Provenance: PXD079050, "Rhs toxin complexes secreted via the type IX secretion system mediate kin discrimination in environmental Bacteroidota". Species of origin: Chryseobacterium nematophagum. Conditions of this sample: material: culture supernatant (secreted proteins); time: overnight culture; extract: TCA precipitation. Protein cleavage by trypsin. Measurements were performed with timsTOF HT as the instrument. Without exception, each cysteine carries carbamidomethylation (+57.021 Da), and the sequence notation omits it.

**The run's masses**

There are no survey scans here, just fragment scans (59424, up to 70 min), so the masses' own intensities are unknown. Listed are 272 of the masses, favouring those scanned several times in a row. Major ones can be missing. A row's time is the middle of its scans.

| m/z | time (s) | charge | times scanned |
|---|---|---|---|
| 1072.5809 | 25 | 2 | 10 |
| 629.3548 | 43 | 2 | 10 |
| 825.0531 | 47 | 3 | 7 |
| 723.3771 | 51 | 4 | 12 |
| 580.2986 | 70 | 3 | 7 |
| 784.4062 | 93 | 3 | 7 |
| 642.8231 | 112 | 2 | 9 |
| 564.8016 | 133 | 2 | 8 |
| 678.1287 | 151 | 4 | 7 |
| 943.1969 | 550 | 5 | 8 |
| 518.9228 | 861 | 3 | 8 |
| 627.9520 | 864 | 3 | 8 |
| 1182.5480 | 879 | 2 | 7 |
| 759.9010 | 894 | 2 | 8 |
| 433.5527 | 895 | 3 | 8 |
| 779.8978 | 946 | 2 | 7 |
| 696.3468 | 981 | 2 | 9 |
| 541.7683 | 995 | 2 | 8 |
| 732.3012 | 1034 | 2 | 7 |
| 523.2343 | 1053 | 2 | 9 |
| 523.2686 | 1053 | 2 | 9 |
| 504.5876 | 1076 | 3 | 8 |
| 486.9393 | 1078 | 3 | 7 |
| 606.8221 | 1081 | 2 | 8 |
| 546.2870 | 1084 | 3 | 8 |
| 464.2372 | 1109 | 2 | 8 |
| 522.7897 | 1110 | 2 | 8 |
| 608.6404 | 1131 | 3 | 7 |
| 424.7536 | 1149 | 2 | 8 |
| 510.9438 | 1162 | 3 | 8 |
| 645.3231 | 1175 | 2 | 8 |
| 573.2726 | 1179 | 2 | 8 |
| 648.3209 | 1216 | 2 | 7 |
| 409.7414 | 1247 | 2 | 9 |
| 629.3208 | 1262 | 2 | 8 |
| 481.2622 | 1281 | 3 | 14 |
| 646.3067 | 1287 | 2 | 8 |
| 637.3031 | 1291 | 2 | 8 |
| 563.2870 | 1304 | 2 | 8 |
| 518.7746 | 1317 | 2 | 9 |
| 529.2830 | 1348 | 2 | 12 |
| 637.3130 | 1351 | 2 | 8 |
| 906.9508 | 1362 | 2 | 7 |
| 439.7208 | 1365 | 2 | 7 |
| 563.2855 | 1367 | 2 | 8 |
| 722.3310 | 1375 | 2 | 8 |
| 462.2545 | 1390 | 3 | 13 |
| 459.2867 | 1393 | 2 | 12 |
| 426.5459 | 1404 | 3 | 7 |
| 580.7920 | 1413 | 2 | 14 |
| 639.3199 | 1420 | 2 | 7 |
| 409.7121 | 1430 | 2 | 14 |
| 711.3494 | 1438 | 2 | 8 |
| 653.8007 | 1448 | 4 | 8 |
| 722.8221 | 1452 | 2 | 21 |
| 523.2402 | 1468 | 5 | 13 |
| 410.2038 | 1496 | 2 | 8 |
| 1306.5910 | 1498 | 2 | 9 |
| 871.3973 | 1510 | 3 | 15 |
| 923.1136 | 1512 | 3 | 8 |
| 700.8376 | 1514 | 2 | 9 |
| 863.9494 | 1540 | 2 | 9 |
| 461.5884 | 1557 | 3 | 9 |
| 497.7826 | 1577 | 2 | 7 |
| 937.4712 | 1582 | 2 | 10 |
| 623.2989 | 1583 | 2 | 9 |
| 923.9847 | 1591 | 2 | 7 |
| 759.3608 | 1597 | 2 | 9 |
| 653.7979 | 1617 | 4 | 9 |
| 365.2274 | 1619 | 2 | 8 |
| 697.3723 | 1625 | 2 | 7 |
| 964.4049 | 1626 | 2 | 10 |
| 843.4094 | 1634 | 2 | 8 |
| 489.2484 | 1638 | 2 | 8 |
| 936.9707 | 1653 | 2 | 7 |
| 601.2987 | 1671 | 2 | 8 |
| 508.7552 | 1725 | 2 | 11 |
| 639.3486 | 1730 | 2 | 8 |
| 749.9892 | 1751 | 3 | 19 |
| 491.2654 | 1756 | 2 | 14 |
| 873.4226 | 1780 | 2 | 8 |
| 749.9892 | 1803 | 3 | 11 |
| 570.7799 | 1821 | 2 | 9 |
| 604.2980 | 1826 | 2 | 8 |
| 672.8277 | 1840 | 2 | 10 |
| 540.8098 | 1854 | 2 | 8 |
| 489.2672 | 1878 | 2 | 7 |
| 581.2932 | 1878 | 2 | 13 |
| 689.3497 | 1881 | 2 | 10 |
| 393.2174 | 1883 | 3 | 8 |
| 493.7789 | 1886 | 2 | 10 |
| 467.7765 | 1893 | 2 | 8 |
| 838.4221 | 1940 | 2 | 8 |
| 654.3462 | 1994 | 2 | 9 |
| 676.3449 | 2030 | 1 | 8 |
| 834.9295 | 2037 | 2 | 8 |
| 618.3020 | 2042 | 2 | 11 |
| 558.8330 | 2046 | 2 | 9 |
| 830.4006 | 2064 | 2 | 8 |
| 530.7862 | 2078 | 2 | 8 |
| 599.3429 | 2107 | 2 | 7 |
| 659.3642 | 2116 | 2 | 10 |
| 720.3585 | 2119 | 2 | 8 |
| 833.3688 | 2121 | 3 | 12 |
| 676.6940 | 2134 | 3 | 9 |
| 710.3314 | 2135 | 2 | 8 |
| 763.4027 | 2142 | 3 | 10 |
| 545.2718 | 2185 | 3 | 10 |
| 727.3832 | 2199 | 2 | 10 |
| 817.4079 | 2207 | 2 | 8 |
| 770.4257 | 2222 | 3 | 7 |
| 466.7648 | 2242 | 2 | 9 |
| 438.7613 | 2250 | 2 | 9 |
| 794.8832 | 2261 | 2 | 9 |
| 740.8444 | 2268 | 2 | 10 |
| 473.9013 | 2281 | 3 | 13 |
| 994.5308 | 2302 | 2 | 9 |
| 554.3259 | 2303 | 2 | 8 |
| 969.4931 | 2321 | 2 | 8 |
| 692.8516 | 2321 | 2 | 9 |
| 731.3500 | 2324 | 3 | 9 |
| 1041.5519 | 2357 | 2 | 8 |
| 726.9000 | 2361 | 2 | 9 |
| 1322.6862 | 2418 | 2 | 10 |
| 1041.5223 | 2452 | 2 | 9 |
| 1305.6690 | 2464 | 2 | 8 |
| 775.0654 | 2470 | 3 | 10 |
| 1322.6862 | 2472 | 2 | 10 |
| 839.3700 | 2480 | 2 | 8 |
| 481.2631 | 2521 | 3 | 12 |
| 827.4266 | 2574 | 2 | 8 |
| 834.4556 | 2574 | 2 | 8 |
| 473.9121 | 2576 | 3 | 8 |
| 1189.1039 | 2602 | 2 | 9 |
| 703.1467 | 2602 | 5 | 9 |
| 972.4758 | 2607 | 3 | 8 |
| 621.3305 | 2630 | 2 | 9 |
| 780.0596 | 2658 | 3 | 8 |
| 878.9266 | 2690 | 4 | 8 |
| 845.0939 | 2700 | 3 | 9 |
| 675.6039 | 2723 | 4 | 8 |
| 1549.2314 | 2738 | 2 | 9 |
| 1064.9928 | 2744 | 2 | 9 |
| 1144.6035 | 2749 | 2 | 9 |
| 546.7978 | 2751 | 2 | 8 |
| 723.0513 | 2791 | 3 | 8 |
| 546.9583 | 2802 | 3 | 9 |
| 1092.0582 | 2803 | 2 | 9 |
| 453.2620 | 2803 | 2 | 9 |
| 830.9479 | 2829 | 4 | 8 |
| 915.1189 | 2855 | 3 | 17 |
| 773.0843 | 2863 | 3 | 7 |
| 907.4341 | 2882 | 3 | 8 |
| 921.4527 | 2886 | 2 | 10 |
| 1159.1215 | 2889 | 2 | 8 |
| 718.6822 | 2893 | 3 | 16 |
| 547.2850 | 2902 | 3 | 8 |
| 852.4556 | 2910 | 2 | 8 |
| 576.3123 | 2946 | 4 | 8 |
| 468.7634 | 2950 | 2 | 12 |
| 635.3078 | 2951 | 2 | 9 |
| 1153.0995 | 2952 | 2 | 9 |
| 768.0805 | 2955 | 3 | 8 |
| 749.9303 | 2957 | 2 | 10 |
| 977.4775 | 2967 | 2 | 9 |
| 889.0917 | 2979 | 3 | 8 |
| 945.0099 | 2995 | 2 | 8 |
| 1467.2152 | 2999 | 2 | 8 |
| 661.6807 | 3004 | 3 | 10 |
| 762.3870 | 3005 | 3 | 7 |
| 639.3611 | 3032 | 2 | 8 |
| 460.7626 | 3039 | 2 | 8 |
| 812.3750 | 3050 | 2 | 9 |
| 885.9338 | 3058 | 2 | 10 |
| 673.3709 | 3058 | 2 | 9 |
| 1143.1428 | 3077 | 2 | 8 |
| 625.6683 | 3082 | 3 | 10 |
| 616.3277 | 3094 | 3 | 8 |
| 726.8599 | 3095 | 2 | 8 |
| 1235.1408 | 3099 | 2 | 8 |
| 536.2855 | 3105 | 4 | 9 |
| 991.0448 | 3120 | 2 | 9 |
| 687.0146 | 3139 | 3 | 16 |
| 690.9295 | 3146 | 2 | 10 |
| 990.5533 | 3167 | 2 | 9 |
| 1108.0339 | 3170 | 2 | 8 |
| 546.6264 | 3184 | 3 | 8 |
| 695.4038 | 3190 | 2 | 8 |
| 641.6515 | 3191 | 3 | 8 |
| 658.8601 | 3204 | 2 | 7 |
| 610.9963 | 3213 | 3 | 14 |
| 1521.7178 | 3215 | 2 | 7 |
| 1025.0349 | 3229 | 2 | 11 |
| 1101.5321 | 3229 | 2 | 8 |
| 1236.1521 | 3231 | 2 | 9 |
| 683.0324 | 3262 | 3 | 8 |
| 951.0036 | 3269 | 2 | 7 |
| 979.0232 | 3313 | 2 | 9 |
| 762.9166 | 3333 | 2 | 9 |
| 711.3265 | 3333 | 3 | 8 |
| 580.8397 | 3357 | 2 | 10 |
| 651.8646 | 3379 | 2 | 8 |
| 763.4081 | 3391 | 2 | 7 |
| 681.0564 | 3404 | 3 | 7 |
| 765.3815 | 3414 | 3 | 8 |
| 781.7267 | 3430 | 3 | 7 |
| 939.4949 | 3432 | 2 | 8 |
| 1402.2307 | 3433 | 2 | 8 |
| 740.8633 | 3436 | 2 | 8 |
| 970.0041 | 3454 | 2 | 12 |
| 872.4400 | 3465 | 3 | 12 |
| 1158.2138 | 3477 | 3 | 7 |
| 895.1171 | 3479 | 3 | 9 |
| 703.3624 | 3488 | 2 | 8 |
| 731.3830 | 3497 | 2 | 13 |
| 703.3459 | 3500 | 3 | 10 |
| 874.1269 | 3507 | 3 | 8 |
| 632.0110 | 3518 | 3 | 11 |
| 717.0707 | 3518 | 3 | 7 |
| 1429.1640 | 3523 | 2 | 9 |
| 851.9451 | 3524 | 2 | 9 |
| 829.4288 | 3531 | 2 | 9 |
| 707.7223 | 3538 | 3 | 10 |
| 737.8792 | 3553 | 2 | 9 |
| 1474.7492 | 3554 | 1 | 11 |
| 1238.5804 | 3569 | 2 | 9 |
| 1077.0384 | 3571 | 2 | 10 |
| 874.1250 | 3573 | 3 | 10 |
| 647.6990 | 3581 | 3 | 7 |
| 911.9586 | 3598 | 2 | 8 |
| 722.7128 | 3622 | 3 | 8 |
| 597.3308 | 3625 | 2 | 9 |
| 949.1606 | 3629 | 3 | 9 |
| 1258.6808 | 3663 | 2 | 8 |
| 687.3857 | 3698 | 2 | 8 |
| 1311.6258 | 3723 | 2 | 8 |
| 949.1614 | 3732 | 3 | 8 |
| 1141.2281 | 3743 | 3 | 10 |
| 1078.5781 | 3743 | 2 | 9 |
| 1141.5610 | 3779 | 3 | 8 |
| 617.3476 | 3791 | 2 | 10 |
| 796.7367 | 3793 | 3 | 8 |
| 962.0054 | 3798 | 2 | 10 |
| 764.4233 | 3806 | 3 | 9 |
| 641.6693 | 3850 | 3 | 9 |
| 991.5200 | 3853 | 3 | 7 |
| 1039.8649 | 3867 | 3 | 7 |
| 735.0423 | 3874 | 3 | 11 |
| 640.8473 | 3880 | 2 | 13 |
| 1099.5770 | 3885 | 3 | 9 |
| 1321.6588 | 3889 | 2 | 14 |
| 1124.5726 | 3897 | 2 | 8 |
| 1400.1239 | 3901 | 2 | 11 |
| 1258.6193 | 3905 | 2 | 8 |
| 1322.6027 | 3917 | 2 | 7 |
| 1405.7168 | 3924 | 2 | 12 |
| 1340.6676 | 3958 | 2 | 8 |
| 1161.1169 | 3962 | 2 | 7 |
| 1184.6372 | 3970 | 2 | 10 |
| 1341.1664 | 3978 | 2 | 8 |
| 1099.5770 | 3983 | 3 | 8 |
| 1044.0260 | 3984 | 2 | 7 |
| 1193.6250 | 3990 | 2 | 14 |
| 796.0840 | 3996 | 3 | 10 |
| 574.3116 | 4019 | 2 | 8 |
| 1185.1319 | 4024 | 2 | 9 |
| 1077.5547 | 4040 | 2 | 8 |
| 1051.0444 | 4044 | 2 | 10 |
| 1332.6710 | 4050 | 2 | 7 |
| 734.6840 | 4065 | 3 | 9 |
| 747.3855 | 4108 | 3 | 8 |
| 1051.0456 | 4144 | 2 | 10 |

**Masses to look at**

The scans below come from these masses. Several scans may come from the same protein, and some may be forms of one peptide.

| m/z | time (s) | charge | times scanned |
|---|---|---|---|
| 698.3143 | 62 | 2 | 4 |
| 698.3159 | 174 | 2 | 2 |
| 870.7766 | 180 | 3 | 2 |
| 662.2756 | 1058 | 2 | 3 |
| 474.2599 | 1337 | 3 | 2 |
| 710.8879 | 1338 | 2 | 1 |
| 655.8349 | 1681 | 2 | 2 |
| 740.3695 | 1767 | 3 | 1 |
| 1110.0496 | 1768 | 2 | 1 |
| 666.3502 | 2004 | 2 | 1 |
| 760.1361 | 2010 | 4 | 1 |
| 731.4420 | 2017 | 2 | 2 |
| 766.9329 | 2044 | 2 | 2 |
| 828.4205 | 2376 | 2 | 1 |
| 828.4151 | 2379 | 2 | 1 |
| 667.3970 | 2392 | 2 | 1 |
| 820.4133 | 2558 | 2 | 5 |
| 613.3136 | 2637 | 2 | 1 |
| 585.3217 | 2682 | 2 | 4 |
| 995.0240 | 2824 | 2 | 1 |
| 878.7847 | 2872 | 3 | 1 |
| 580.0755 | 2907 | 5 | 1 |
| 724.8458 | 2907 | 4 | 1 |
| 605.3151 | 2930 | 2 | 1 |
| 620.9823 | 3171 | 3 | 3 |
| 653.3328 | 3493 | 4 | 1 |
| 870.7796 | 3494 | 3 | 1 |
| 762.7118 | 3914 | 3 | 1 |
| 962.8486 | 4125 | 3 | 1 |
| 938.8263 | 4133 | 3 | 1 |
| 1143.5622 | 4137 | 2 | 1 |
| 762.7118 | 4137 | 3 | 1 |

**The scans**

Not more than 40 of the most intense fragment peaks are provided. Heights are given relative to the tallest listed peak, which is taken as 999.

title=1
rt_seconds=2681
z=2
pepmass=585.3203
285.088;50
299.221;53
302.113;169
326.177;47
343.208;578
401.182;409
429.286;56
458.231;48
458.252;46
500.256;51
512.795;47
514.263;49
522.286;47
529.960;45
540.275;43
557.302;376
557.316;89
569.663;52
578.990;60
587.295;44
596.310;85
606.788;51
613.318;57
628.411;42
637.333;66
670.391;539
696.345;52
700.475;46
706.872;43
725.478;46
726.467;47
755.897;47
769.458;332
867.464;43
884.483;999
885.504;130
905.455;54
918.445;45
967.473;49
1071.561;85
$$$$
Annotated peaks: 884.483 = y8, 343.208 = y3, 670.391 = y6, 401.182 = b3, 557.302 = y5, 769.458 = y7, 302.113 = int(WD), 500.256 = b4, 514.263 = int(WDVL), 458.231 = y4, 326.177 = y3-NH3, 867.464 = y8-NH3, 540.275 = y5-NH3
Proposed peptide: VWDVLVDPAR (99%)
From: S-adenosylmethionine:tRNA ribosyltransferase-isomerase (queA, A0A3M7LDS9)

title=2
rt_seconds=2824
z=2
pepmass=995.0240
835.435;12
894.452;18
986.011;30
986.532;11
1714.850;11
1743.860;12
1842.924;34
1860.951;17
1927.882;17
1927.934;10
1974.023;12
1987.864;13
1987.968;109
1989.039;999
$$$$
Annotated peaks: 1989.039 = precursor, 1842.924 = b16, 986.011 = precursor-H2O^2, 894.452 = y8, 1860.951 = y16, 835.435 = b7, 1743.860 = b15, 1714.850 = y15-H2O
Proposed peptide: KKNTFTDFIDAGEYLVK (90%)
From: Proline-specific endopeptidase (D1632_13865, A0A3M7LB47)

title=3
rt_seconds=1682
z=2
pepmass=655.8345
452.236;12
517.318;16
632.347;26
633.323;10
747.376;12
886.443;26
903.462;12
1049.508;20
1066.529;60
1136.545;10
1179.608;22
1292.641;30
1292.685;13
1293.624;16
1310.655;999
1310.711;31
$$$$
Annotated peaks: 1310.655 = precursor, 1066.529 = y9, 632.347 = y5, 886.443 = y8-NH3, 1179.608 = y10, 1049.508 = y9-NH3, 517.318 = y4, 747.376 = y6, 903.462 = y8, 452.236 = y8^2, 1136.545 = b10
Proposed peptide: MIYGVDDVSRR (99%)
From: Proline-specific endopeptidase (D1632_13865, A0A3M7LB47)

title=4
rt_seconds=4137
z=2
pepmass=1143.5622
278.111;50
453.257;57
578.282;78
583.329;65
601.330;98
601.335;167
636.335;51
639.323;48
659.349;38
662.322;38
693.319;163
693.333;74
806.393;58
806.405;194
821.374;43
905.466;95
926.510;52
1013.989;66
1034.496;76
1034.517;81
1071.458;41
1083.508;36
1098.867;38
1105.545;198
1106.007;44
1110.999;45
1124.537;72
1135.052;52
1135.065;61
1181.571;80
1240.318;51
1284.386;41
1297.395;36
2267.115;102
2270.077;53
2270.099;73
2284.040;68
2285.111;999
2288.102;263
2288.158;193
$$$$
Annotated peaks: 1105.545 = y10, 806.405 = y7, 693.319 = y6, 905.466 = y8, 1034.517 = y9, 1181.571 = b10, 578.282 = y5, 1135.052 = precursor-NH3^2, 659.349 = y12^2
Proposed peptide: LFFTEDESLVAEVIDNTTSR (90%)
From: S-adenosylmethionine:tRNA ribosyltransferase-isomerase (queA, A0A3M7LDS9)

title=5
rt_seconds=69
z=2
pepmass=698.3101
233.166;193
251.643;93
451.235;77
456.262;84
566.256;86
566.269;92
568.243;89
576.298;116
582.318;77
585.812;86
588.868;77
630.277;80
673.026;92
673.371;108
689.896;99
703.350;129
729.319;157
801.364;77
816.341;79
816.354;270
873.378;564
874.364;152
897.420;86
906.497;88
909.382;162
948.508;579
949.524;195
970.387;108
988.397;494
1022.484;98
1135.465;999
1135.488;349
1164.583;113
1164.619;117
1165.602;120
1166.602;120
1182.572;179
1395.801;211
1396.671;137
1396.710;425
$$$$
Annotated peaks: 1135.465 = y9, 873.378 = y7, 988.397 = y8, 816.354 = y6, 233.166 = a2, 729.319 = y5, 970.387 = y8-H2O, 568.243 = y9^2, 566.256 = y4, 451.235 = y3
Proposed peptide: FLFDGSYDEFR (90%)
From: S-adenosylmethionine:tRNA ribosyltransferase-isomerase (queA, A0A3M7LDS9)

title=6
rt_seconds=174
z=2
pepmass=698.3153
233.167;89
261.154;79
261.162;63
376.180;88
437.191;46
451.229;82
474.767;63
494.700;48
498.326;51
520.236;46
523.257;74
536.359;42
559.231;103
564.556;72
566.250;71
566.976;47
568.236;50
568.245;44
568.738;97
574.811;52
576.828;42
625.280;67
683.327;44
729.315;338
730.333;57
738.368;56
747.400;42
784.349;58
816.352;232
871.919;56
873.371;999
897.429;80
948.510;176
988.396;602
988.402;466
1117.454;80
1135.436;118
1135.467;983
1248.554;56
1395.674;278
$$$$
The same precursor as scan 5, but 2 min later. Shared peaks include that scan's y3, y4, y5, y6, y7, y8, y9 and y9^2.
Annotated peaks: 873.371 = y7, 1135.467 = y9, 988.402 = y8, 729.315 = y5, 816.352 = y6, 559.231 = y9-H2O^2, 233.167 = a2, 451.229 = y3, 1117.454 = y9-H2O, 523.257 = b4, 566.250 = y4, 261.162 = b2, 1248.554 = y10, 568.236 = y9^2, 494.700 = y8^2, 437.191 = y7^2
Proposed peptide: FLFDGSYDEFR (99%)
From: S-adenosylmethionine:tRNA ribosyltransferase-isomerase (queA, A0A3M7LDS9)

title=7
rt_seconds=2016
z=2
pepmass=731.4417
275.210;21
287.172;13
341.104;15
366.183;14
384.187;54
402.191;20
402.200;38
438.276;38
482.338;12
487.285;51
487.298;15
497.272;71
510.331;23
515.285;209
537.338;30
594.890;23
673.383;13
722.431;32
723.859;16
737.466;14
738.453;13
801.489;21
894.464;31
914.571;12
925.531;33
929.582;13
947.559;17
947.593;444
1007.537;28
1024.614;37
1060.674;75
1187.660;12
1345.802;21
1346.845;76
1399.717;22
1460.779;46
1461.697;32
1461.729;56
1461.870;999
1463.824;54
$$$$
Annotated peaks: 1461.870 = precursor, 947.593 = y8, 515.285 = b5, 1346.845 = y12, 1060.674 = y9, 497.272 = b5-H2O, 384.187 = b4-H2O, 438.276 = y3, 402.200 = b4, 1024.614 = b10, 925.531 = b9, 722.431 = precursor-H2O^2, 537.338 = y4, 594.890 = y10^2, 510.331 = int(PISIV), 275.210 = y2, 737.466 = y6, 929.582 = y8-H2O, 287.172 = int(GTK), 1187.660 = b11
Proposed peptide: DGTKIPISIVYKK (99%)
From: Proline-specific endopeptidase (D1632_13865, A0A3M7LB47)

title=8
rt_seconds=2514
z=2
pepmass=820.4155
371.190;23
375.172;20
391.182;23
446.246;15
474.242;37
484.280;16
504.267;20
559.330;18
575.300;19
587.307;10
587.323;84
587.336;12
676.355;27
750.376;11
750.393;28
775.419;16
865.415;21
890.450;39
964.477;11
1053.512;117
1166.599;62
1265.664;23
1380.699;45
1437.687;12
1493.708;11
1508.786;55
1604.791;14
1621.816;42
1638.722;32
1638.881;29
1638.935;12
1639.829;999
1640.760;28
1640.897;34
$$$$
Annotated peaks: 1639.829 = precursor, 1053.512 = y9, 587.323 = b5, 1166.599 = y10, 1508.786 = y13, 1380.699 = y12, 890.450 = y8, 474.242 = b4, 750.393 = b6, 676.355 = y6, 1265.664 = y11, 391.182 = y3, 865.415 = b7, 504.267 = y4, 375.172 = b3, 575.300 = y5, 559.330 = a5, 775.419 = y7, 446.246 = a4, 964.477 = b8, 1493.708 = b13
Proposed peptide: MKDVLYDVTALEDK (99%)
From: Proline-specific endopeptidase (D1632_13865, A0A3M7LB47)

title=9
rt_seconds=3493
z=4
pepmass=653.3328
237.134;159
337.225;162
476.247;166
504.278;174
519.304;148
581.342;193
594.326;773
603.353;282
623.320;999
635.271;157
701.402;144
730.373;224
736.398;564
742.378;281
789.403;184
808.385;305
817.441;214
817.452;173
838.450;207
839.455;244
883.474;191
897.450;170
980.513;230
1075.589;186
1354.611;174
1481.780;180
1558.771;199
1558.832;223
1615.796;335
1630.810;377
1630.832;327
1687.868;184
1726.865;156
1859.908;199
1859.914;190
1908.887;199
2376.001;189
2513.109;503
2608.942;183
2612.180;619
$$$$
Annotated peaks: 623.320 = y5, 736.398 = y6, 1630.810 = y13, 603.353 = b5, 742.378 = y12^2, 980.513 = b8, 817.441 = b7, 1908.887 = y15, 883.474 = y7, 504.278 = b4, 1354.611 = b11-NH3, 897.450 = y14^2, 476.247 = y4
Proposed peptide: LFKDVVDYFDEKDLFIFNNTK (99%)
From: S-adenosylmethionine:tRNA ribosyltransferase-isomerase (queA, A0A3M7LDS9)

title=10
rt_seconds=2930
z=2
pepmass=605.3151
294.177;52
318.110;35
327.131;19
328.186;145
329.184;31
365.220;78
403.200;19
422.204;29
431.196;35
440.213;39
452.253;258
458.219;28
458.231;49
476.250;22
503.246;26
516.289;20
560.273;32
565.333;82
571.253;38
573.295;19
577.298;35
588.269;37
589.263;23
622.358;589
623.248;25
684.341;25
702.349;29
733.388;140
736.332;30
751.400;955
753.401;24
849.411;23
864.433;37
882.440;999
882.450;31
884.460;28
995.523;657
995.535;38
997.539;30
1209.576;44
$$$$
Annotated peaks: 882.440 = y8, 751.400 = y7, 995.523 = y9, 622.358 = y6, 452.253 = y4, 328.186 = b3, 733.388 = y7-H2O, 565.333 = y5, 365.220 = y3, 294.177 = y2, 864.433 = y8-H2O, 588.269 = b5, 431.196 = int(LMEG), 318.110 = int(MEG), 560.273 = a5, 329.184 = int(GISA)
Proposed peptide: DVLMEGISAFK (99%)
From: Proline-specific endopeptidase (D1632_13865, A0A3M7LB47)

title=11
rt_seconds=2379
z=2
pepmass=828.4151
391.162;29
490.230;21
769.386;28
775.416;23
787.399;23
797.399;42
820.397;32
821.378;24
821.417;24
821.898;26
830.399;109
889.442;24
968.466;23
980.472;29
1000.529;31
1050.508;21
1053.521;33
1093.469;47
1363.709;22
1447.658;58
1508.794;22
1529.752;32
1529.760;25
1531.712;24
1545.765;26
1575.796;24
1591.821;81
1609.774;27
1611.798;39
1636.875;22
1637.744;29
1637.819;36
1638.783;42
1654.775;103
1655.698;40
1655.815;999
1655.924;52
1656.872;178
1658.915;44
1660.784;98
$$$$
Against scan 8, the neutral mass is about 16.00 Da heavier. Shared peaks include scan 8's y7 and y13. Shifted by that mass: scan 8's b3 to 391.162, b4 to 490.230, b8 to 980.472.
Annotated peaks: 1655.815 = precursor, 391.162 = b3, 980.472 = b8, 775.416 = y7, 1508.794 = y13, 490.230 = b4
Proposed peptide: M(ox)KDVLYDVTALEDK (90%)
From: Proline-specific endopeptidase (D1632_13865, A0A3M7LB47)

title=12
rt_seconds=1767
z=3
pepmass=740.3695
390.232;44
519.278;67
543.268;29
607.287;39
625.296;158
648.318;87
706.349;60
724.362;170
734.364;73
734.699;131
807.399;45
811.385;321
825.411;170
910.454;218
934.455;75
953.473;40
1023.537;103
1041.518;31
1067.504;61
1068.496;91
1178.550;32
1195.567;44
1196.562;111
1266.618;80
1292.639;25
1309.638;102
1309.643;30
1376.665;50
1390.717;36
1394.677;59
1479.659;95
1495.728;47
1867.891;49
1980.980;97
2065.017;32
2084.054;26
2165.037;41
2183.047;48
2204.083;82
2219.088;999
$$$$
Annotated peaks: 2219.088 = precursor, 811.385 = y6, 910.454 = y7, 724.362 = b7, 825.411 = b8, 625.296 = b6, 734.699 = precursor-H2O^3 13C, 1196.562 = b11, 1023.537 = y8, 1309.638 = b12, 1980.980 = y17, 1068.496 = b10, 648.318 = y5, 1266.618 = y10, 934.455 = y16^2, 734.364 = precursor-H2O^3, 519.278 = y4, 706.349 = b7-H2O, 1394.677 = y11, 1376.665 = y11-H2O, 1867.891 = y16, 1495.728 = y12, 807.399 = b8-H2O, 390.232 = y3, 953.473 = b9, 607.287 = b6-H2O, 1178.550 = b11-H2O, 2065.017 = y18-NH3, 1041.518 = y18^2
Proposed peptide: HTLGTDVTQDQLVYEEKDK (99%)
From: Proline-specific endopeptidase (D1632_13865, A0A3M7LB47)

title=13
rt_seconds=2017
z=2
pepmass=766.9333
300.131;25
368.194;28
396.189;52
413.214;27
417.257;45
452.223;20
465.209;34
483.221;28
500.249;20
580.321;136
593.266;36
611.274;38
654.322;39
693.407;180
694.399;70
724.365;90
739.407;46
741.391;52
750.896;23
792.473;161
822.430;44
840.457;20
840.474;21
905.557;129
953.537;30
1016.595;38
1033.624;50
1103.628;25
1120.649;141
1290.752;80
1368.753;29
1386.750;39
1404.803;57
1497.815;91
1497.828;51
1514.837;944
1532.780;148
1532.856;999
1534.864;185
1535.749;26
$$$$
Annotated peaks: 1532.856 = precursor, 693.407 = y5, 792.473 = y6, 1120.649 = y9, 580.321 = y4, 905.557 = y7, 724.365 = b7-NH3, 1290.752 = y11, 1404.803 = y12, 741.391 = b7, 396.189 = b4-NH3, 1033.624 = y8, 417.257 = y3, 1386.750 = b12, 1016.595 = y8-NH3, 611.274 = b6-NH3, 953.537 = b9, 1368.753 = b12-H2O, 483.221 = b5-NH3, 413.214 = b4, 300.131 = b3, 1103.628 = y9-NH3, 500.249 = b5, 840.457 = b8
Proposed peptide: QNGLSQLVIYNRK (99%)
From: Proline-specific endopeptidase (D1632_13865, A0A3M7LB47)

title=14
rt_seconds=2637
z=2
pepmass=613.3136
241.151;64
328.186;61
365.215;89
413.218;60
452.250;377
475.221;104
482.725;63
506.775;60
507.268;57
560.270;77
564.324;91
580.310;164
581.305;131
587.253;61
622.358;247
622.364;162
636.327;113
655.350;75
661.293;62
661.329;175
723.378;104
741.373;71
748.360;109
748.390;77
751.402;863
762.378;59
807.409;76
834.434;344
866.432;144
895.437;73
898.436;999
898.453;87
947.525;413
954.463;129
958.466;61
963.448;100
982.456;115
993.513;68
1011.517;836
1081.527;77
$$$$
Relative to scan 10, this peptide measures about 16.00 Da heavier. Shared peaks include that scan's b3, y3, y4, y6 and y7. Moved by the same mass: that scan's y8 to 898.436, y9 to 1011.517.
Annotated peaks: 898.436 = y8, 751.402 = y7, 1011.517 = y9, 947.525 = y9-CH4SO, 452.250 = y4, 834.434 = y8-CH4SO, 622.358 = y6, 475.221 = b4, 365.215 = y3, 993.513 = y9-H2O, 661.293 = b6, 328.186 = b3
Proposed peptide: DVLM(ox)EGISAFK (99%)
From: Proline-specific endopeptidase (D1632_13865, A0A3M7LB47)

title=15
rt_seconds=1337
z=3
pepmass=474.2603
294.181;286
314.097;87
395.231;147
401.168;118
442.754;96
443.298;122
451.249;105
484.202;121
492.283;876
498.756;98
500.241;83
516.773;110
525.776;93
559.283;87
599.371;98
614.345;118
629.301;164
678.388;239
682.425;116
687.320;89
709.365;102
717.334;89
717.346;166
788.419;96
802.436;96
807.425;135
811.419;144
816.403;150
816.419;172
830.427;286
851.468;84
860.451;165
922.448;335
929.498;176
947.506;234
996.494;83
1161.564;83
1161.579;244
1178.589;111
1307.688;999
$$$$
Annotated peaks: 1307.688 = y11, 492.283 = y4, 922.448 = y8, 294.181 = y2, 830.427 = b7, 1161.579 = y10-H2O, 678.388 = y6, 929.498 = b8, 395.231 = y3, 807.425 = y7, 614.345 = b5, 516.773 = y9-H2O^2, 802.436 = a7, 525.776 = y9^2
Proposed peptide: IKEKDESVPTFK (99%)
From: Proline-specific endopeptidase (D1632_13865, A0A3M7LB47)

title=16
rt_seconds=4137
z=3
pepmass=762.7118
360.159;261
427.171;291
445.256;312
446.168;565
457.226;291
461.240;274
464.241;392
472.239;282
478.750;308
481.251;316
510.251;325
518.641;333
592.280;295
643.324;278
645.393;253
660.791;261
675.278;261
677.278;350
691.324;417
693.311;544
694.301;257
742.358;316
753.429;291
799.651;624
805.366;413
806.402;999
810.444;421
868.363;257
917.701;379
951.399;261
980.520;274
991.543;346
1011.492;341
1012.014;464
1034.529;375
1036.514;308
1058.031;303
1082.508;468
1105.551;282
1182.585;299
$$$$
The same neutral mass as scan 4, in a different charge state and at about the same time. Shared peaks include scan 4's y6, y7, y9 and y10.
Annotated peaks: 806.402 = y7, 693.311 = y6, 1082.508 = b9, 464.241 = y4, 1034.529 = y9, 1105.551 = y10, 951.399 = b8-H2O
Proposed peptide: LFFTEDESLVAEVIDNTTSR (90%)
From: S-adenosylmethionine:tRNA ribosyltransferase-isomerase (queA, A0A3M7LDS9)

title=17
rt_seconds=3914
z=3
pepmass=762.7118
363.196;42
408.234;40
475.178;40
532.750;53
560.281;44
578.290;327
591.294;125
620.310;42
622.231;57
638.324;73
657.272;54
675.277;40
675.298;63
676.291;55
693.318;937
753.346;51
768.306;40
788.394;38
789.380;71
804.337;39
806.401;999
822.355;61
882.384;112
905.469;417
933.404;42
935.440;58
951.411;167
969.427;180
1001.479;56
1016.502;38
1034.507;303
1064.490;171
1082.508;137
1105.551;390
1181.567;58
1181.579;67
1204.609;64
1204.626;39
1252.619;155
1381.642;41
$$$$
Same precursor as scan 16, but 4 min earlier. The peaks in common include that scan's b9, y6, y7, y9 and y10.
Annotated peaks: 806.401 = y7, 693.318 = y6, 905.469 = y8, 1105.551 = y10, 578.290 = y5, 1034.507 = y9, 969.427 = b8, 1064.490 = b9-H2O, 951.411 = b8-H2O, 1252.619 = b11, 1082.508 = b9, 882.384 = b7, 638.324 = b5, 789.380 = y7-NH3, 1204.609 = y11, 675.298 = y6-H2O, 1181.567 = b10, 676.291 = y6-NH3, 753.346 = b6, 560.281 = y5-H2O, 363.196 = y3, 620.310 = b5-H2O, 1381.642 = b12, 408.234 = b3, 1016.502 = y9-H2O, 788.394 = y7-H2O
Proposed peptide: LFFTEDESLVAEVIDNTTSR (99%)
From: S-adenosylmethionine:tRNA ribosyltransferase-isomerase (queA, A0A3M7LDS9)

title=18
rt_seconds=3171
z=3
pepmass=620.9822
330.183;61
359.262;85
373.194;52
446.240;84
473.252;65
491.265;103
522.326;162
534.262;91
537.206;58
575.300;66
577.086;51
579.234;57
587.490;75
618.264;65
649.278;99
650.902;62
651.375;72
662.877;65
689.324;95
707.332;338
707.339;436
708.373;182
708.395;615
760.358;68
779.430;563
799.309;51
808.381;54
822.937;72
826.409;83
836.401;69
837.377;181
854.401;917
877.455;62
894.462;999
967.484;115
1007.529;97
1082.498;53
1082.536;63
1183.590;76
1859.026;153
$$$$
Annotated peaks: 894.462 = y8, 854.401 = b7, 708.395 = y6, 779.430 = y7, 707.339 = b6, 837.377 = b7-NH3, 522.326 = y4, 967.484 = b8, 491.265 = b4, 1007.529 = y9, 689.324 = b6-H2O, 359.262 = y3, 826.409 = a7, 651.375 = y5, 836.401 = b7-H2O, 473.252 = b4-H2O, 808.381 = b14^2, 1082.498 = b9
Proposed peptide: KNTFTDFIDAGEYLVK (99%)
From: Proline-specific endopeptidase (D1632_13865, A0A3M7LB47)

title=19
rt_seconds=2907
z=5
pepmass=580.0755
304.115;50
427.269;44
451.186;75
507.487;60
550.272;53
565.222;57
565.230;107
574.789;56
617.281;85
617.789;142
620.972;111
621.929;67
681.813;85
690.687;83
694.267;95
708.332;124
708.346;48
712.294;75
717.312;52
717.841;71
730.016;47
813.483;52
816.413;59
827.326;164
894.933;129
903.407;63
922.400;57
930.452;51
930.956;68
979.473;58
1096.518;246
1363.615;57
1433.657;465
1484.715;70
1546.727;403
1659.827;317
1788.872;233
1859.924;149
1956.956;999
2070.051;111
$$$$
Annotated peaks: 1956.956 = y17, 1433.657 = y12, 1546.727 = y13, 1659.827 = y14, 1096.518 = y9, 1788.872 = y15, 827.326 = b7, 1859.924 = y16, 894.933 = y15^2, 708.332 = y12-H2O^2, 2070.051 = y18, 681.813 = y11^2, 617.281 = y10^2, 690.687 = y18^3, 451.186 = b4, 712.294 = b6, 930.956 = y16^2 13C, 565.222 = b5, 922.400 = b8-H2O, 930.452 = y16^2, 304.115 = b3
Proposed peptide: TSDFNFDLPAELLAEHPSEHRDEAR (99%)
From: S-adenosylmethionine:tRNA ribosyltransferase-isomerase (queA, A0A3M7LDS9)

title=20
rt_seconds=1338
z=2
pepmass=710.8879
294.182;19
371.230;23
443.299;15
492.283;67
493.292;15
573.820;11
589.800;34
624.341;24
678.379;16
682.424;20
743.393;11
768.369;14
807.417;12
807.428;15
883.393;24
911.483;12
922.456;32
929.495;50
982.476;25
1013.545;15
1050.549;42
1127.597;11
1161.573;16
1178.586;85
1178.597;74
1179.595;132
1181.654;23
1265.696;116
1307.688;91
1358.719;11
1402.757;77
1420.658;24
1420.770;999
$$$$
Same neutral mass as scan 15, at another charge and at about the same time. The peaks in common include that scan's b8, y2, y4, y6, y7, y8 and y11.
Annotated peaks: 1420.770 = precursor, 1179.595 = y10, 1307.688 = y11, 492.283 = y4, 929.495 = b8, 1050.549 = y9, 922.456 = y8, 371.230 = b3, 294.182 = y2, 678.379 = y6, 1161.573 = y10-H2O, 807.428 = y7, 911.483 = b8-H2O, 1127.597 = b10, 743.393 = b6
Proposed peptide: IKEKDESVPTFK (99%)
From: Proline-specific endopeptidase (D1632_13865, A0A3M7LB47)

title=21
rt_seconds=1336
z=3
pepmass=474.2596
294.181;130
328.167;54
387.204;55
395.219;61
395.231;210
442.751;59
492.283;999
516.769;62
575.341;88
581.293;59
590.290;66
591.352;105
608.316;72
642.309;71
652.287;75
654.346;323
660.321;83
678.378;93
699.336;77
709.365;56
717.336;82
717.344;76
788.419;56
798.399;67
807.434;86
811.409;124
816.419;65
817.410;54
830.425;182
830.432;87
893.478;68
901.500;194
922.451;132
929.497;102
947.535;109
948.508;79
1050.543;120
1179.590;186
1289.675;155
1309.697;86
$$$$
Same precursor as scan 15 and at about the same time. Shared peaks include scan 15's b7, b8, y2, y3, y4, y6, y7 and y8.
Annotated peaks: 492.283 = y4, 654.346 = y11^2, 395.231 = y3, 901.500 = a8, 1179.590 = y10, 830.425 = b7, 1289.675 = y11-H2O, 922.451 = y8, 294.181 = y2, 1050.543 = y9, 591.352 = y5, 929.497 = b8, 678.378 = y6, 807.434 = y7, 590.290 = y10^2, 516.769 = y9-H2O^2, 581.293 = y10-H2O^2
Proposed peptide: IKEKDESVPTFK (99%)
From: Proline-specific endopeptidase (D1632_13865, A0A3M7LB47)

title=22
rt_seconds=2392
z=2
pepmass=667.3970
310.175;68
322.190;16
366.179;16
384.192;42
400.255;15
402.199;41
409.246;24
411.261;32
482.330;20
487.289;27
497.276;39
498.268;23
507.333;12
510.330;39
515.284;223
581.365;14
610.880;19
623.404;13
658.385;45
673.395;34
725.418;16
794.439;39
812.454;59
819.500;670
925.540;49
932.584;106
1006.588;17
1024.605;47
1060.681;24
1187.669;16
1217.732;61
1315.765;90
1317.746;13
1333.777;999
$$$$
Relative to scan 7, the neutral mass is about 128.09 Da lighter. The peaks in common include that scan's b4, b5, b9, b10 and b11. Shifted by that mass: that scan's y4 to 409.246 (y3 here), y8 to 819.500 (y7 here), y9 to 932.584 (y8 here).
Annotated peaks: 1333.777 = precursor, 819.500 = y7, 515.284 = b5, 932.584 = y8, 310.175 = y2, 812.454 = b8, 925.540 = b9, 1024.605 = b10, 658.385 = precursor-H2O^2, 384.192 = b4-H2O, 402.199 = b4, 497.276 = b5-H2O, 794.439 = b8-H2O, 510.330 = int(PISIV), 673.395 = int(PISIVY), 411.261 = int(IPIS), 487.289 = a5, 409.246 = y3, 1060.681 = y9, 1006.588 = b10-H2O, 725.418 = b7, 1187.669 = b11, 400.255 = int(GTKI), 581.365 = y10^2
Proposed peptide: DGTKIPISIVYK (99%)
From: Proline-specific endopeptidase (D1632_13865, A0A3M7LB47)

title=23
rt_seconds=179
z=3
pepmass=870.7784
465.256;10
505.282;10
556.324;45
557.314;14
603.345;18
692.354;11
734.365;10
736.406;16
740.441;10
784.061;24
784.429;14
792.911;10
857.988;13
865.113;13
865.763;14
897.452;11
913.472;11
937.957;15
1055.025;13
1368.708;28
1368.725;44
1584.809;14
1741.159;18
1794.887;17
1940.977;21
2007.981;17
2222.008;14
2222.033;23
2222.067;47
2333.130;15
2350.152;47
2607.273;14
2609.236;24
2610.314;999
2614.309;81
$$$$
Same neutral mass as scan 9, at another charge, but 55 min earlier. Shared peaks include that scan's b5, y6 and y14^2.
Annotated peaks: 2610.314 = precursor, 2222.067 = y18, 2350.152 = y19, 1368.708 = y11, 784.061 = y19^3, 603.345 = b5, 2007.981 = y16, 736.406 = y6, 937.957 = b15^2, 2333.130 = y19-NH3, 865.113 = precursor-NH3^3, 897.452 = y14^2
Proposed peptide: LFKDVVDYFDEKDLFIFNNTK (90%)
From: S-adenosylmethionine:tRNA ribosyltransferase-isomerase (queA, A0A3M7LDS9)

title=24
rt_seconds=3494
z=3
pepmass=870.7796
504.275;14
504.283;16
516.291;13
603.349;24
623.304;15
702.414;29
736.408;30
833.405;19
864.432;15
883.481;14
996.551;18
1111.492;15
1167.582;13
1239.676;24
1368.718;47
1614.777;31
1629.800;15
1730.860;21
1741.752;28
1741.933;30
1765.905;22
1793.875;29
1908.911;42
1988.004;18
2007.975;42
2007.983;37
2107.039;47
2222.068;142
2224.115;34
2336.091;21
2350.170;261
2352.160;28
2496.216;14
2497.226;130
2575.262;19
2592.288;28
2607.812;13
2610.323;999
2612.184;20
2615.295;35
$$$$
Same precursor as scan 23, but 55 min later. Shared peaks include that scan's b5, y6, y11, y16, y18 and y19.
Annotated peaks: 2610.323 = precursor, 2350.170 = y19, 2222.068 = y18, 2497.226 = y20, 2107.039 = y17, 1368.718 = y11, 2007.975 = y16, 1908.911 = y15, 1614.777 = b13, 736.408 = y6, 1793.875 = y14, 702.414 = b6, 603.349 = b5, 1239.676 = y10, 1988.004 = b16, 996.551 = y8, 504.283 = b4, 864.432 = b14^2, 883.481 = y7
Proposed peptide: LFKDVVDYFDEKDLFIFNNTK (99%)
From: S-adenosylmethionine:tRNA ribosyltransferase-isomerase (queA, A0A3M7LDS9)

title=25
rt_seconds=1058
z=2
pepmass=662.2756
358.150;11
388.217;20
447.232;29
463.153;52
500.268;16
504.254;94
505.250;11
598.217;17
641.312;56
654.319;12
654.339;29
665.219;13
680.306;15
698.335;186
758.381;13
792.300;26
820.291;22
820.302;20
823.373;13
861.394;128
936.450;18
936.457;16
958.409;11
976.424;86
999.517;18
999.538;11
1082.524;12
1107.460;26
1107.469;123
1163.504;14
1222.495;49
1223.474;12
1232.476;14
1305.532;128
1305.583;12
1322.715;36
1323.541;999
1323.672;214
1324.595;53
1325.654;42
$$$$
Annotated peaks: 1323.541 = precursor, 698.335 = y8, 861.394 = y9, 504.254 = y6, 976.424 = y10, 641.312 = y7, 463.153 = b4, 1222.495 = y12, 447.232 = y5, 1107.460 = y11, 792.300 = a7, 820.291 = b7, 665.219 = b6-H2O, 958.409 = y10-H2O, 358.150 = int(YGH)
Proposed peptide: TDMDYGHGGASGR (99%)
From: Proline-specific endopeptidase (D1632_13865, A0A3M7LB47)

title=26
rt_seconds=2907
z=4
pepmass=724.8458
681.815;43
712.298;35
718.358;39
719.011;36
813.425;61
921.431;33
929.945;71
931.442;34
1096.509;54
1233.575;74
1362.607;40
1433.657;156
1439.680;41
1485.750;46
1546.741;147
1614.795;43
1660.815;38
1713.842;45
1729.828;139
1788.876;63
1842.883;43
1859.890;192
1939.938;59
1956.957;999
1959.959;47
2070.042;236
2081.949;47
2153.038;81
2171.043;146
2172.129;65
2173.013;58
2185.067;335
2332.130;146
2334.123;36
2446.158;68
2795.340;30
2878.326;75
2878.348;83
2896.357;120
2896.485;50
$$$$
The same neutral mass as scan 19, in a different charge state and at about the same time. The peaks in common include that scan's y9, y11^2, y12, y13, y15, y16, y17 and y18.
Annotated peaks: 1956.957 = y17, 2185.067 = y19, 2070.042 = y18, 1859.890 = y16, 1433.657 = y12, 1546.741 = y13, 2332.130 = y20, 2896.357 = precursor, 1233.575 = y10, 2446.158 = y21, 1788.876 = y15, 1939.938 = y17-NH3, 1096.509 = y9, 681.815 = y11^2, 1842.883 = y16-NH3, 1362.607 = y11, 712.298 = b6, 921.431 = y16-H2O^2, 2795.340 = y24
Proposed peptide: TSDFNFDLPAELLAEHPSEHRDEAR (99%)
From: S-adenosylmethionine:tRNA ribosyltransferase-isomerase (queA, A0A3M7LDS9)

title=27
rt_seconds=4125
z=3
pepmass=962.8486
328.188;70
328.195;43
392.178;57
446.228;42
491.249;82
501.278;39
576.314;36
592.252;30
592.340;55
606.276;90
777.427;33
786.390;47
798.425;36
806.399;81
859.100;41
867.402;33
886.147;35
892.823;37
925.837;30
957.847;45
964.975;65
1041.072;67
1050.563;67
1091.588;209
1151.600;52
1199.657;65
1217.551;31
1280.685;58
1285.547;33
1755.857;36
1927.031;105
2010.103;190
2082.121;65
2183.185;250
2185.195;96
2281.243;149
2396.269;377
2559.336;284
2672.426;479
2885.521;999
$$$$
Annotated peaks: 2672.426 = y23, 2396.269 = y21, 2559.336 = y22, 1091.588 = y19^2, 2010.103 = y17, 2281.243 = y20, 606.276 = b5, 491.249 = b4, 806.399 = b7, 328.188 = b3, 1050.563 = y9, 1041.072 = y18^2, 592.340 = y5, 1151.600 = y10, 576.314 = y10^2
Proposed peptide: DVLYDVTALEDKFLITTNKDALNFK (90%)
From: Proline-specific endopeptidase (D1632_13865, A0A3M7LB47)

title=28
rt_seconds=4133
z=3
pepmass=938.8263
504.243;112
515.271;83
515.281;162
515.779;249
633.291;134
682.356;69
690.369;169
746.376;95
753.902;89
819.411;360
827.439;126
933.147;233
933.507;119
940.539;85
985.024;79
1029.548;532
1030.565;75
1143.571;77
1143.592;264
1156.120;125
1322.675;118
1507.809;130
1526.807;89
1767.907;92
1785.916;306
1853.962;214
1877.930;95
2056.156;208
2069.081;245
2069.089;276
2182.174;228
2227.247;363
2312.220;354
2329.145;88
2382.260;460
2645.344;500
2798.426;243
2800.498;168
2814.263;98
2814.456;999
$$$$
Annotated peaks: 2814.456 = precursor, 1029.548 = y9, 2382.260 = y22, 819.411 = y7, 1785.916 = b17, 2069.089 = y19, 1143.592 = y10, 933.147 = precursor-NH3^3, 2182.174 = y20, 690.369 = y6, 515.281 = y9^2, 633.291 = b6, 827.439 = b16-H2O^2, 1156.120 = y21^2, 1322.675 = y24^2, 504.243 = b5, 746.376 = b7, 1767.907 = b17-H2O, 753.902 = b15-H2O^2
Proposed peptide: GIDFAEITLHVGLGTFNPIEVEDLSK (90%)
From: S-adenosylmethionine:tRNA ribosyltransferase-isomerase (queA, A0A3M7LDS9)

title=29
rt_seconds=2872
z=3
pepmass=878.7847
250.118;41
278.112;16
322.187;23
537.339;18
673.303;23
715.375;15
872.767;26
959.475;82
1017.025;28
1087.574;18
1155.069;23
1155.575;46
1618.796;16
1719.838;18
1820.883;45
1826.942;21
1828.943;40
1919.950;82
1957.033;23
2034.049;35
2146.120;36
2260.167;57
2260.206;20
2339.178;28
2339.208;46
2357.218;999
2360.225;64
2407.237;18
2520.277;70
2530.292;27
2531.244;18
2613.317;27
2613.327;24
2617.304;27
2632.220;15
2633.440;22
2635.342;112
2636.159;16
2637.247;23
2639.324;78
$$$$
Annotated peaks: 2357.218 = y21, 1919.950 = y17, 2520.277 = y22, 2260.167 = y20, 2339.208 = y21-H2O, 1820.883 = y16, 250.118 = a2, 2146.120 = y19, 1017.025 = y18^2, 872.767 = precursor-H2O^3, 537.339 = int(PNLLV), 1719.838 = y15, 1618.796 = y14, 278.112 = b2, 715.375 = b6
Proposed peptide: NYPNLLVTTGLHDSQVQYFEPAK (90%)
From: Proline-specific endopeptidase (D1632_13865, A0A3M7LB47)

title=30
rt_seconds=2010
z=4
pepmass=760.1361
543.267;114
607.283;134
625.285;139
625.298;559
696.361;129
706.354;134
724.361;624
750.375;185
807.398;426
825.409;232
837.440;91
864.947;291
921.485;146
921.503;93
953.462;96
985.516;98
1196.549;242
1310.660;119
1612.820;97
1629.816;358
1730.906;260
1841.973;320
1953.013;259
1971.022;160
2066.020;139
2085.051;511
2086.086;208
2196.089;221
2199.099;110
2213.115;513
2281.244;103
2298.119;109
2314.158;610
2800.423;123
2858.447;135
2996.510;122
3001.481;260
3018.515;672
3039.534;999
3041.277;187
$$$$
Relative to scan 12, the neutral mass is about 818.43 Da heavier. Recurring here: scan 12's b6, b7, b8, b9 and b11. Shifted by that mass: scan 12's y6 to 1629.816 (y14 here), y8 to 1841.973 (y16 here), y10 to 2085.051 (y18 here), y11 to 2213.115 (y19 here), y12 to 2314.158 (y20 here).
Annotated peaks: 724.361 = b7, 2314.158 = y20, 625.298 = b6, 2213.115 = y19, 2085.051 = y18, 807.398 = b8-H2O, 1629.816 = y14, 1841.973 = y16, 864.947 = y15^2, 1953.013 = y17-NH3, 1196.549 = b11, 825.409 = b8, 2196.089 = y19-NH3, 921.485 = y16^2, 706.354 = b7-H2O, 607.283 = b6-H2O, 985.516 = y17^2, 953.462 = b9, 837.440 = y8
Proposed peptide: HTLGTDVTQDQLVYEEKDKSNYIGVGK (90%)
From: Proline-specific endopeptidase (D1632_13865, A0A3M7LB47)

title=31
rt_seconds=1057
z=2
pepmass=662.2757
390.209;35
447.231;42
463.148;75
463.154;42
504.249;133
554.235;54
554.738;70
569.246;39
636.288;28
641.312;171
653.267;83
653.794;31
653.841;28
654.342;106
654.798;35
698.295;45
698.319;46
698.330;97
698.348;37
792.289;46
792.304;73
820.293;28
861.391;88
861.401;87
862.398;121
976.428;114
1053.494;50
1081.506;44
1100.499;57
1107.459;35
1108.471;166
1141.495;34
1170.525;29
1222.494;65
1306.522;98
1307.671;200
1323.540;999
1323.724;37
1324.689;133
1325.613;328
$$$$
The same precursor as scan 25 and at about the same time. The peaks in common include that scan's y5, y6, y7, y8, y9, y10, y11 and y12.
Annotated peaks: 1323.540 = precursor, 641.312 = y7, 504.249 = y6, 976.428 = y10, 698.330 = y8, 861.401 = y9, 653.267 = precursor-H2O^2, 463.148 = b4, 554.738 = y11^2 13C, 1222.494 = y12, 554.235 = y11^2, 447.231 = y5, 1107.459 = y11, 390.209 = y4, 820.293 = b7
Proposed peptide: TDMDYGHGGASGR (99%)
From: Proline-specific endopeptidase (D1632_13865, A0A3M7LB47)

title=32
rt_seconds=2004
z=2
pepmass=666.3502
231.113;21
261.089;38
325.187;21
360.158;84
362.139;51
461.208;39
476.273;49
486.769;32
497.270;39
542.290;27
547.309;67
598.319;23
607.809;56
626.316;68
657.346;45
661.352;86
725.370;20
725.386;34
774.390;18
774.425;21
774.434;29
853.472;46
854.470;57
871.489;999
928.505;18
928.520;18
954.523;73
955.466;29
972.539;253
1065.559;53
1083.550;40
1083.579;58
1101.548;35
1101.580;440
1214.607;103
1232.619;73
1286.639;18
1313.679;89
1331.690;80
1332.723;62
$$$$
Annotated peaks: 871.489 = y8, 1101.580 = y10, 972.539 = y9, 1214.607 = y11-H2O, 661.352 = y6, 360.158 = b3, 1331.690 = precursor, 954.523 = y9-H2O, 1232.619 = y11, 626.316 = int(PLNATE), 547.309 = y5, 1083.579 = y10-H2O, 854.470 = y8-NH3, 607.809 = y11-H2O^2, 362.139 = int(MET), 476.273 = y4, 853.472 = y8-H2O, 657.346 = precursor-H2O^2, 461.208 = b4, 497.270 = int(PLNAT), 261.089 = int(ME), 486.769 = y9^2, 774.434 = y7, 542.290 = y10-H2O^2, 231.113 = b2, 325.187 = int(PLN)
Proposed peptide: VMETPLNATEVK (99%)
From: Proline-specific endopeptidase (D1632_13865, A0A3M7LB47)

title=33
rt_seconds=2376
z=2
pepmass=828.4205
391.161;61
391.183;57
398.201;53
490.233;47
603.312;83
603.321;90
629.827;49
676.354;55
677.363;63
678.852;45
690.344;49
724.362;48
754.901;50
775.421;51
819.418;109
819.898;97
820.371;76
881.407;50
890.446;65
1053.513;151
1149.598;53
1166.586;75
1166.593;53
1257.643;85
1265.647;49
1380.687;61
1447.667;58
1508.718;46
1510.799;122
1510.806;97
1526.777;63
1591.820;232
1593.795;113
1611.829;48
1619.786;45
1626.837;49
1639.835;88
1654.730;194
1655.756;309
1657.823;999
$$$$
Same precursor as scan 11 and at about the same time. Recurring here: scan 11's b3, b4 and y7.
Annotated peaks: 1053.513 = y9, 819.418 = precursor-H2O^2, 819.898 = precursor-NH3^2, 603.321 = b5, 890.446 = y8, 1380.687 = y12, 391.161 = b3, 391.183 = y3, 676.354 = y6, 1166.593 = y10, 775.421 = y7, 881.407 = b7, 754.901 = y13^2, 1265.647 = b11, 490.233 = b4
Proposed peptide: M(ox)KDVLYDVTALEDK (99%)
From: Proline-specific endopeptidase (D1632_13865, A0A3M7LB47)

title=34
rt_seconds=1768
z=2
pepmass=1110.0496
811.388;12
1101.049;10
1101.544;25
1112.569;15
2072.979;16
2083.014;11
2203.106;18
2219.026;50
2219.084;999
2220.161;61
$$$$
Annotated peaks: 2219.084 = precursor, 1101.544 = precursor-NH3^2, 2072.979 = b18, 811.388 = y6, 1101.049 = precursor-H2O^2
Proposed peptide: HTLGTDVTQDQLVYEEKDK (60%)
From: Proline-specific endopeptidase (D1632_13865, A0A3M7LB47), if the peptide is right

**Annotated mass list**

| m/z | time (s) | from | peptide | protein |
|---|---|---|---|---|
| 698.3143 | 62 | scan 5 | FLFDGSYDEFR | queA |
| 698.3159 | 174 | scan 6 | FLFDGSYDEFR | queA |
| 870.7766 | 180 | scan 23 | LFKDVVDYFDEKDLFIFNNTK | queA |
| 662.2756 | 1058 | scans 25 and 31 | TDMDYGHGGASGR | Proline-specific endopeptidase (A0A3M7LB47) |
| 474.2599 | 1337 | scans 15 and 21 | IKEKDESVPTFK | Proline-specific endopeptidase (A0A3M7LB47) |
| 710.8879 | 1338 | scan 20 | IKEKDESVPTFK | Proline-specific endopeptidase (A0A3M7LB47) |
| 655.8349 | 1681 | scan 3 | MIYGVDDVSRR | Proline-specific endopeptidase (A0A3M7LB47) |
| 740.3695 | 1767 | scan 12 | HTLGTDVTQDQLVYEEKDK | Proline-specific endopeptidase (A0A3M7LB47) |
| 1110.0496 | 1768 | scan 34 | HTLGTDVTQDQLVYEEKDK (uncertain) | Proline-specific endopeptidase (A0A3M7LB47), if the peptide is right |
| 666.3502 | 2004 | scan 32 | VMETPLNATEVK | Proline-specific endopeptidase (A0A3M7LB47) |
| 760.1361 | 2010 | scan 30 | HTLGTDVTQDQLVYEEKDKSNYIGVGK | Proline-specific endopeptidase (A0A3M7LB47) |
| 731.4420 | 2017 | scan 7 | DGTKIPISIVYKK | Proline-specific endopeptidase (A0A3M7LB47) |
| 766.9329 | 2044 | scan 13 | QNGLSQLVIYNRK | Proline-specific endopeptidase (A0A3M7LB47) |
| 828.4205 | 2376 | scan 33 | M(ox)KDVLYDVTALEDK | Proline-specific endopeptidase (A0A3M7LB47) |
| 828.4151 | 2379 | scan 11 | M(ox)KDVLYDVTALEDK | Proline-specific endopeptidase (A0A3M7LB47) |
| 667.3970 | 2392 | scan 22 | DGTKIPISIVYK | Proline-specific endopeptidase (A0A3M7LB47) |
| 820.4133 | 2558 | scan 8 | MKDVLYDVTALEDK | Proline-specific endopeptidase (A0A3M7LB47) |
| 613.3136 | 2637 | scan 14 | DVLM(ox)EGISAFK | Proline-specific endopeptidase (A0A3M7LB47) |
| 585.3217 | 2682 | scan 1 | VWDVLVDPAR | queA |
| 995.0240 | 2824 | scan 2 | KKNTFTDFIDAGEYLVK | Proline-specific endopeptidase (A0A3M7LB47) |
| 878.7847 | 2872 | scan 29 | NYPNLLVTTGLHDSQVQYFEPAK | Proline-specific endopeptidase (A0A3M7LB47) |
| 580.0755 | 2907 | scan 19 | TSDFNFDLPAELLAEHPSEHRDEAR | queA |
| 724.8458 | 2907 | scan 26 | TSDFNFDLPAELLAEHPSEHRDEAR | queA |
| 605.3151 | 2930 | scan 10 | DVLMEGISAFK | Proline-specific endopeptidase (A0A3M7LB47) |
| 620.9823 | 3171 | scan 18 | KNTFTDFIDAGEYLVK | Proline-specific endopeptidase (A0A3M7LB47) |
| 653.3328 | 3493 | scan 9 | LFKDVVDYFDEKDLFIFNNTK | queA |
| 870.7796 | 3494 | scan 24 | LFKDVVDYFDEKDLFIFNNTK | queA |
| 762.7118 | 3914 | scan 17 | LFFTEDESLVAEVIDNTTSR | queA |
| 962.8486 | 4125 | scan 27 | DVLYDVTALEDKFLITTNKDALNFK | Proline-specific endopeptidase (A0A3M7LB47) |
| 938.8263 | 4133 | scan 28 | GIDFAEITLHVGLGTFNPIEVEDLSK | queA |
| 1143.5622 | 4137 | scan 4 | LFFTEDESLVAEVIDNTTSR | queA |
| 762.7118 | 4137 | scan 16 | LFFTEDESLVAEVIDNTTSR | queA |

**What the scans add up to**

- Scans 1, 4, 5, 6, 9, 16, 17, 19, 23, 24, 26 and 28: 6 peptides of S-adenosylmethionine:tRNA ribosyltransferase-isomerase (queA, A0A3M7LDS9). These scans cover residues 3-27, 42-62, 93-102, 110-129, 135-145 and 204-229 of its 349 residues.
- Scans 2, 3, 7, 8, 10, 11, 12, 13, 14, 15, 18, 20, 21, 22, 25, 27, 29, 30, 31, 32 and 33: 15 peptides of Proline-specific endopeptidase (D1632_13865, A0A3M7LB47). These scans cover residues 96-107, 166-176, 229-255, 293-331, 342-352, 361-373, 453-465, 529-545, 633-655 and 674-686 of its 708 residues. Scan 34 may belong here too.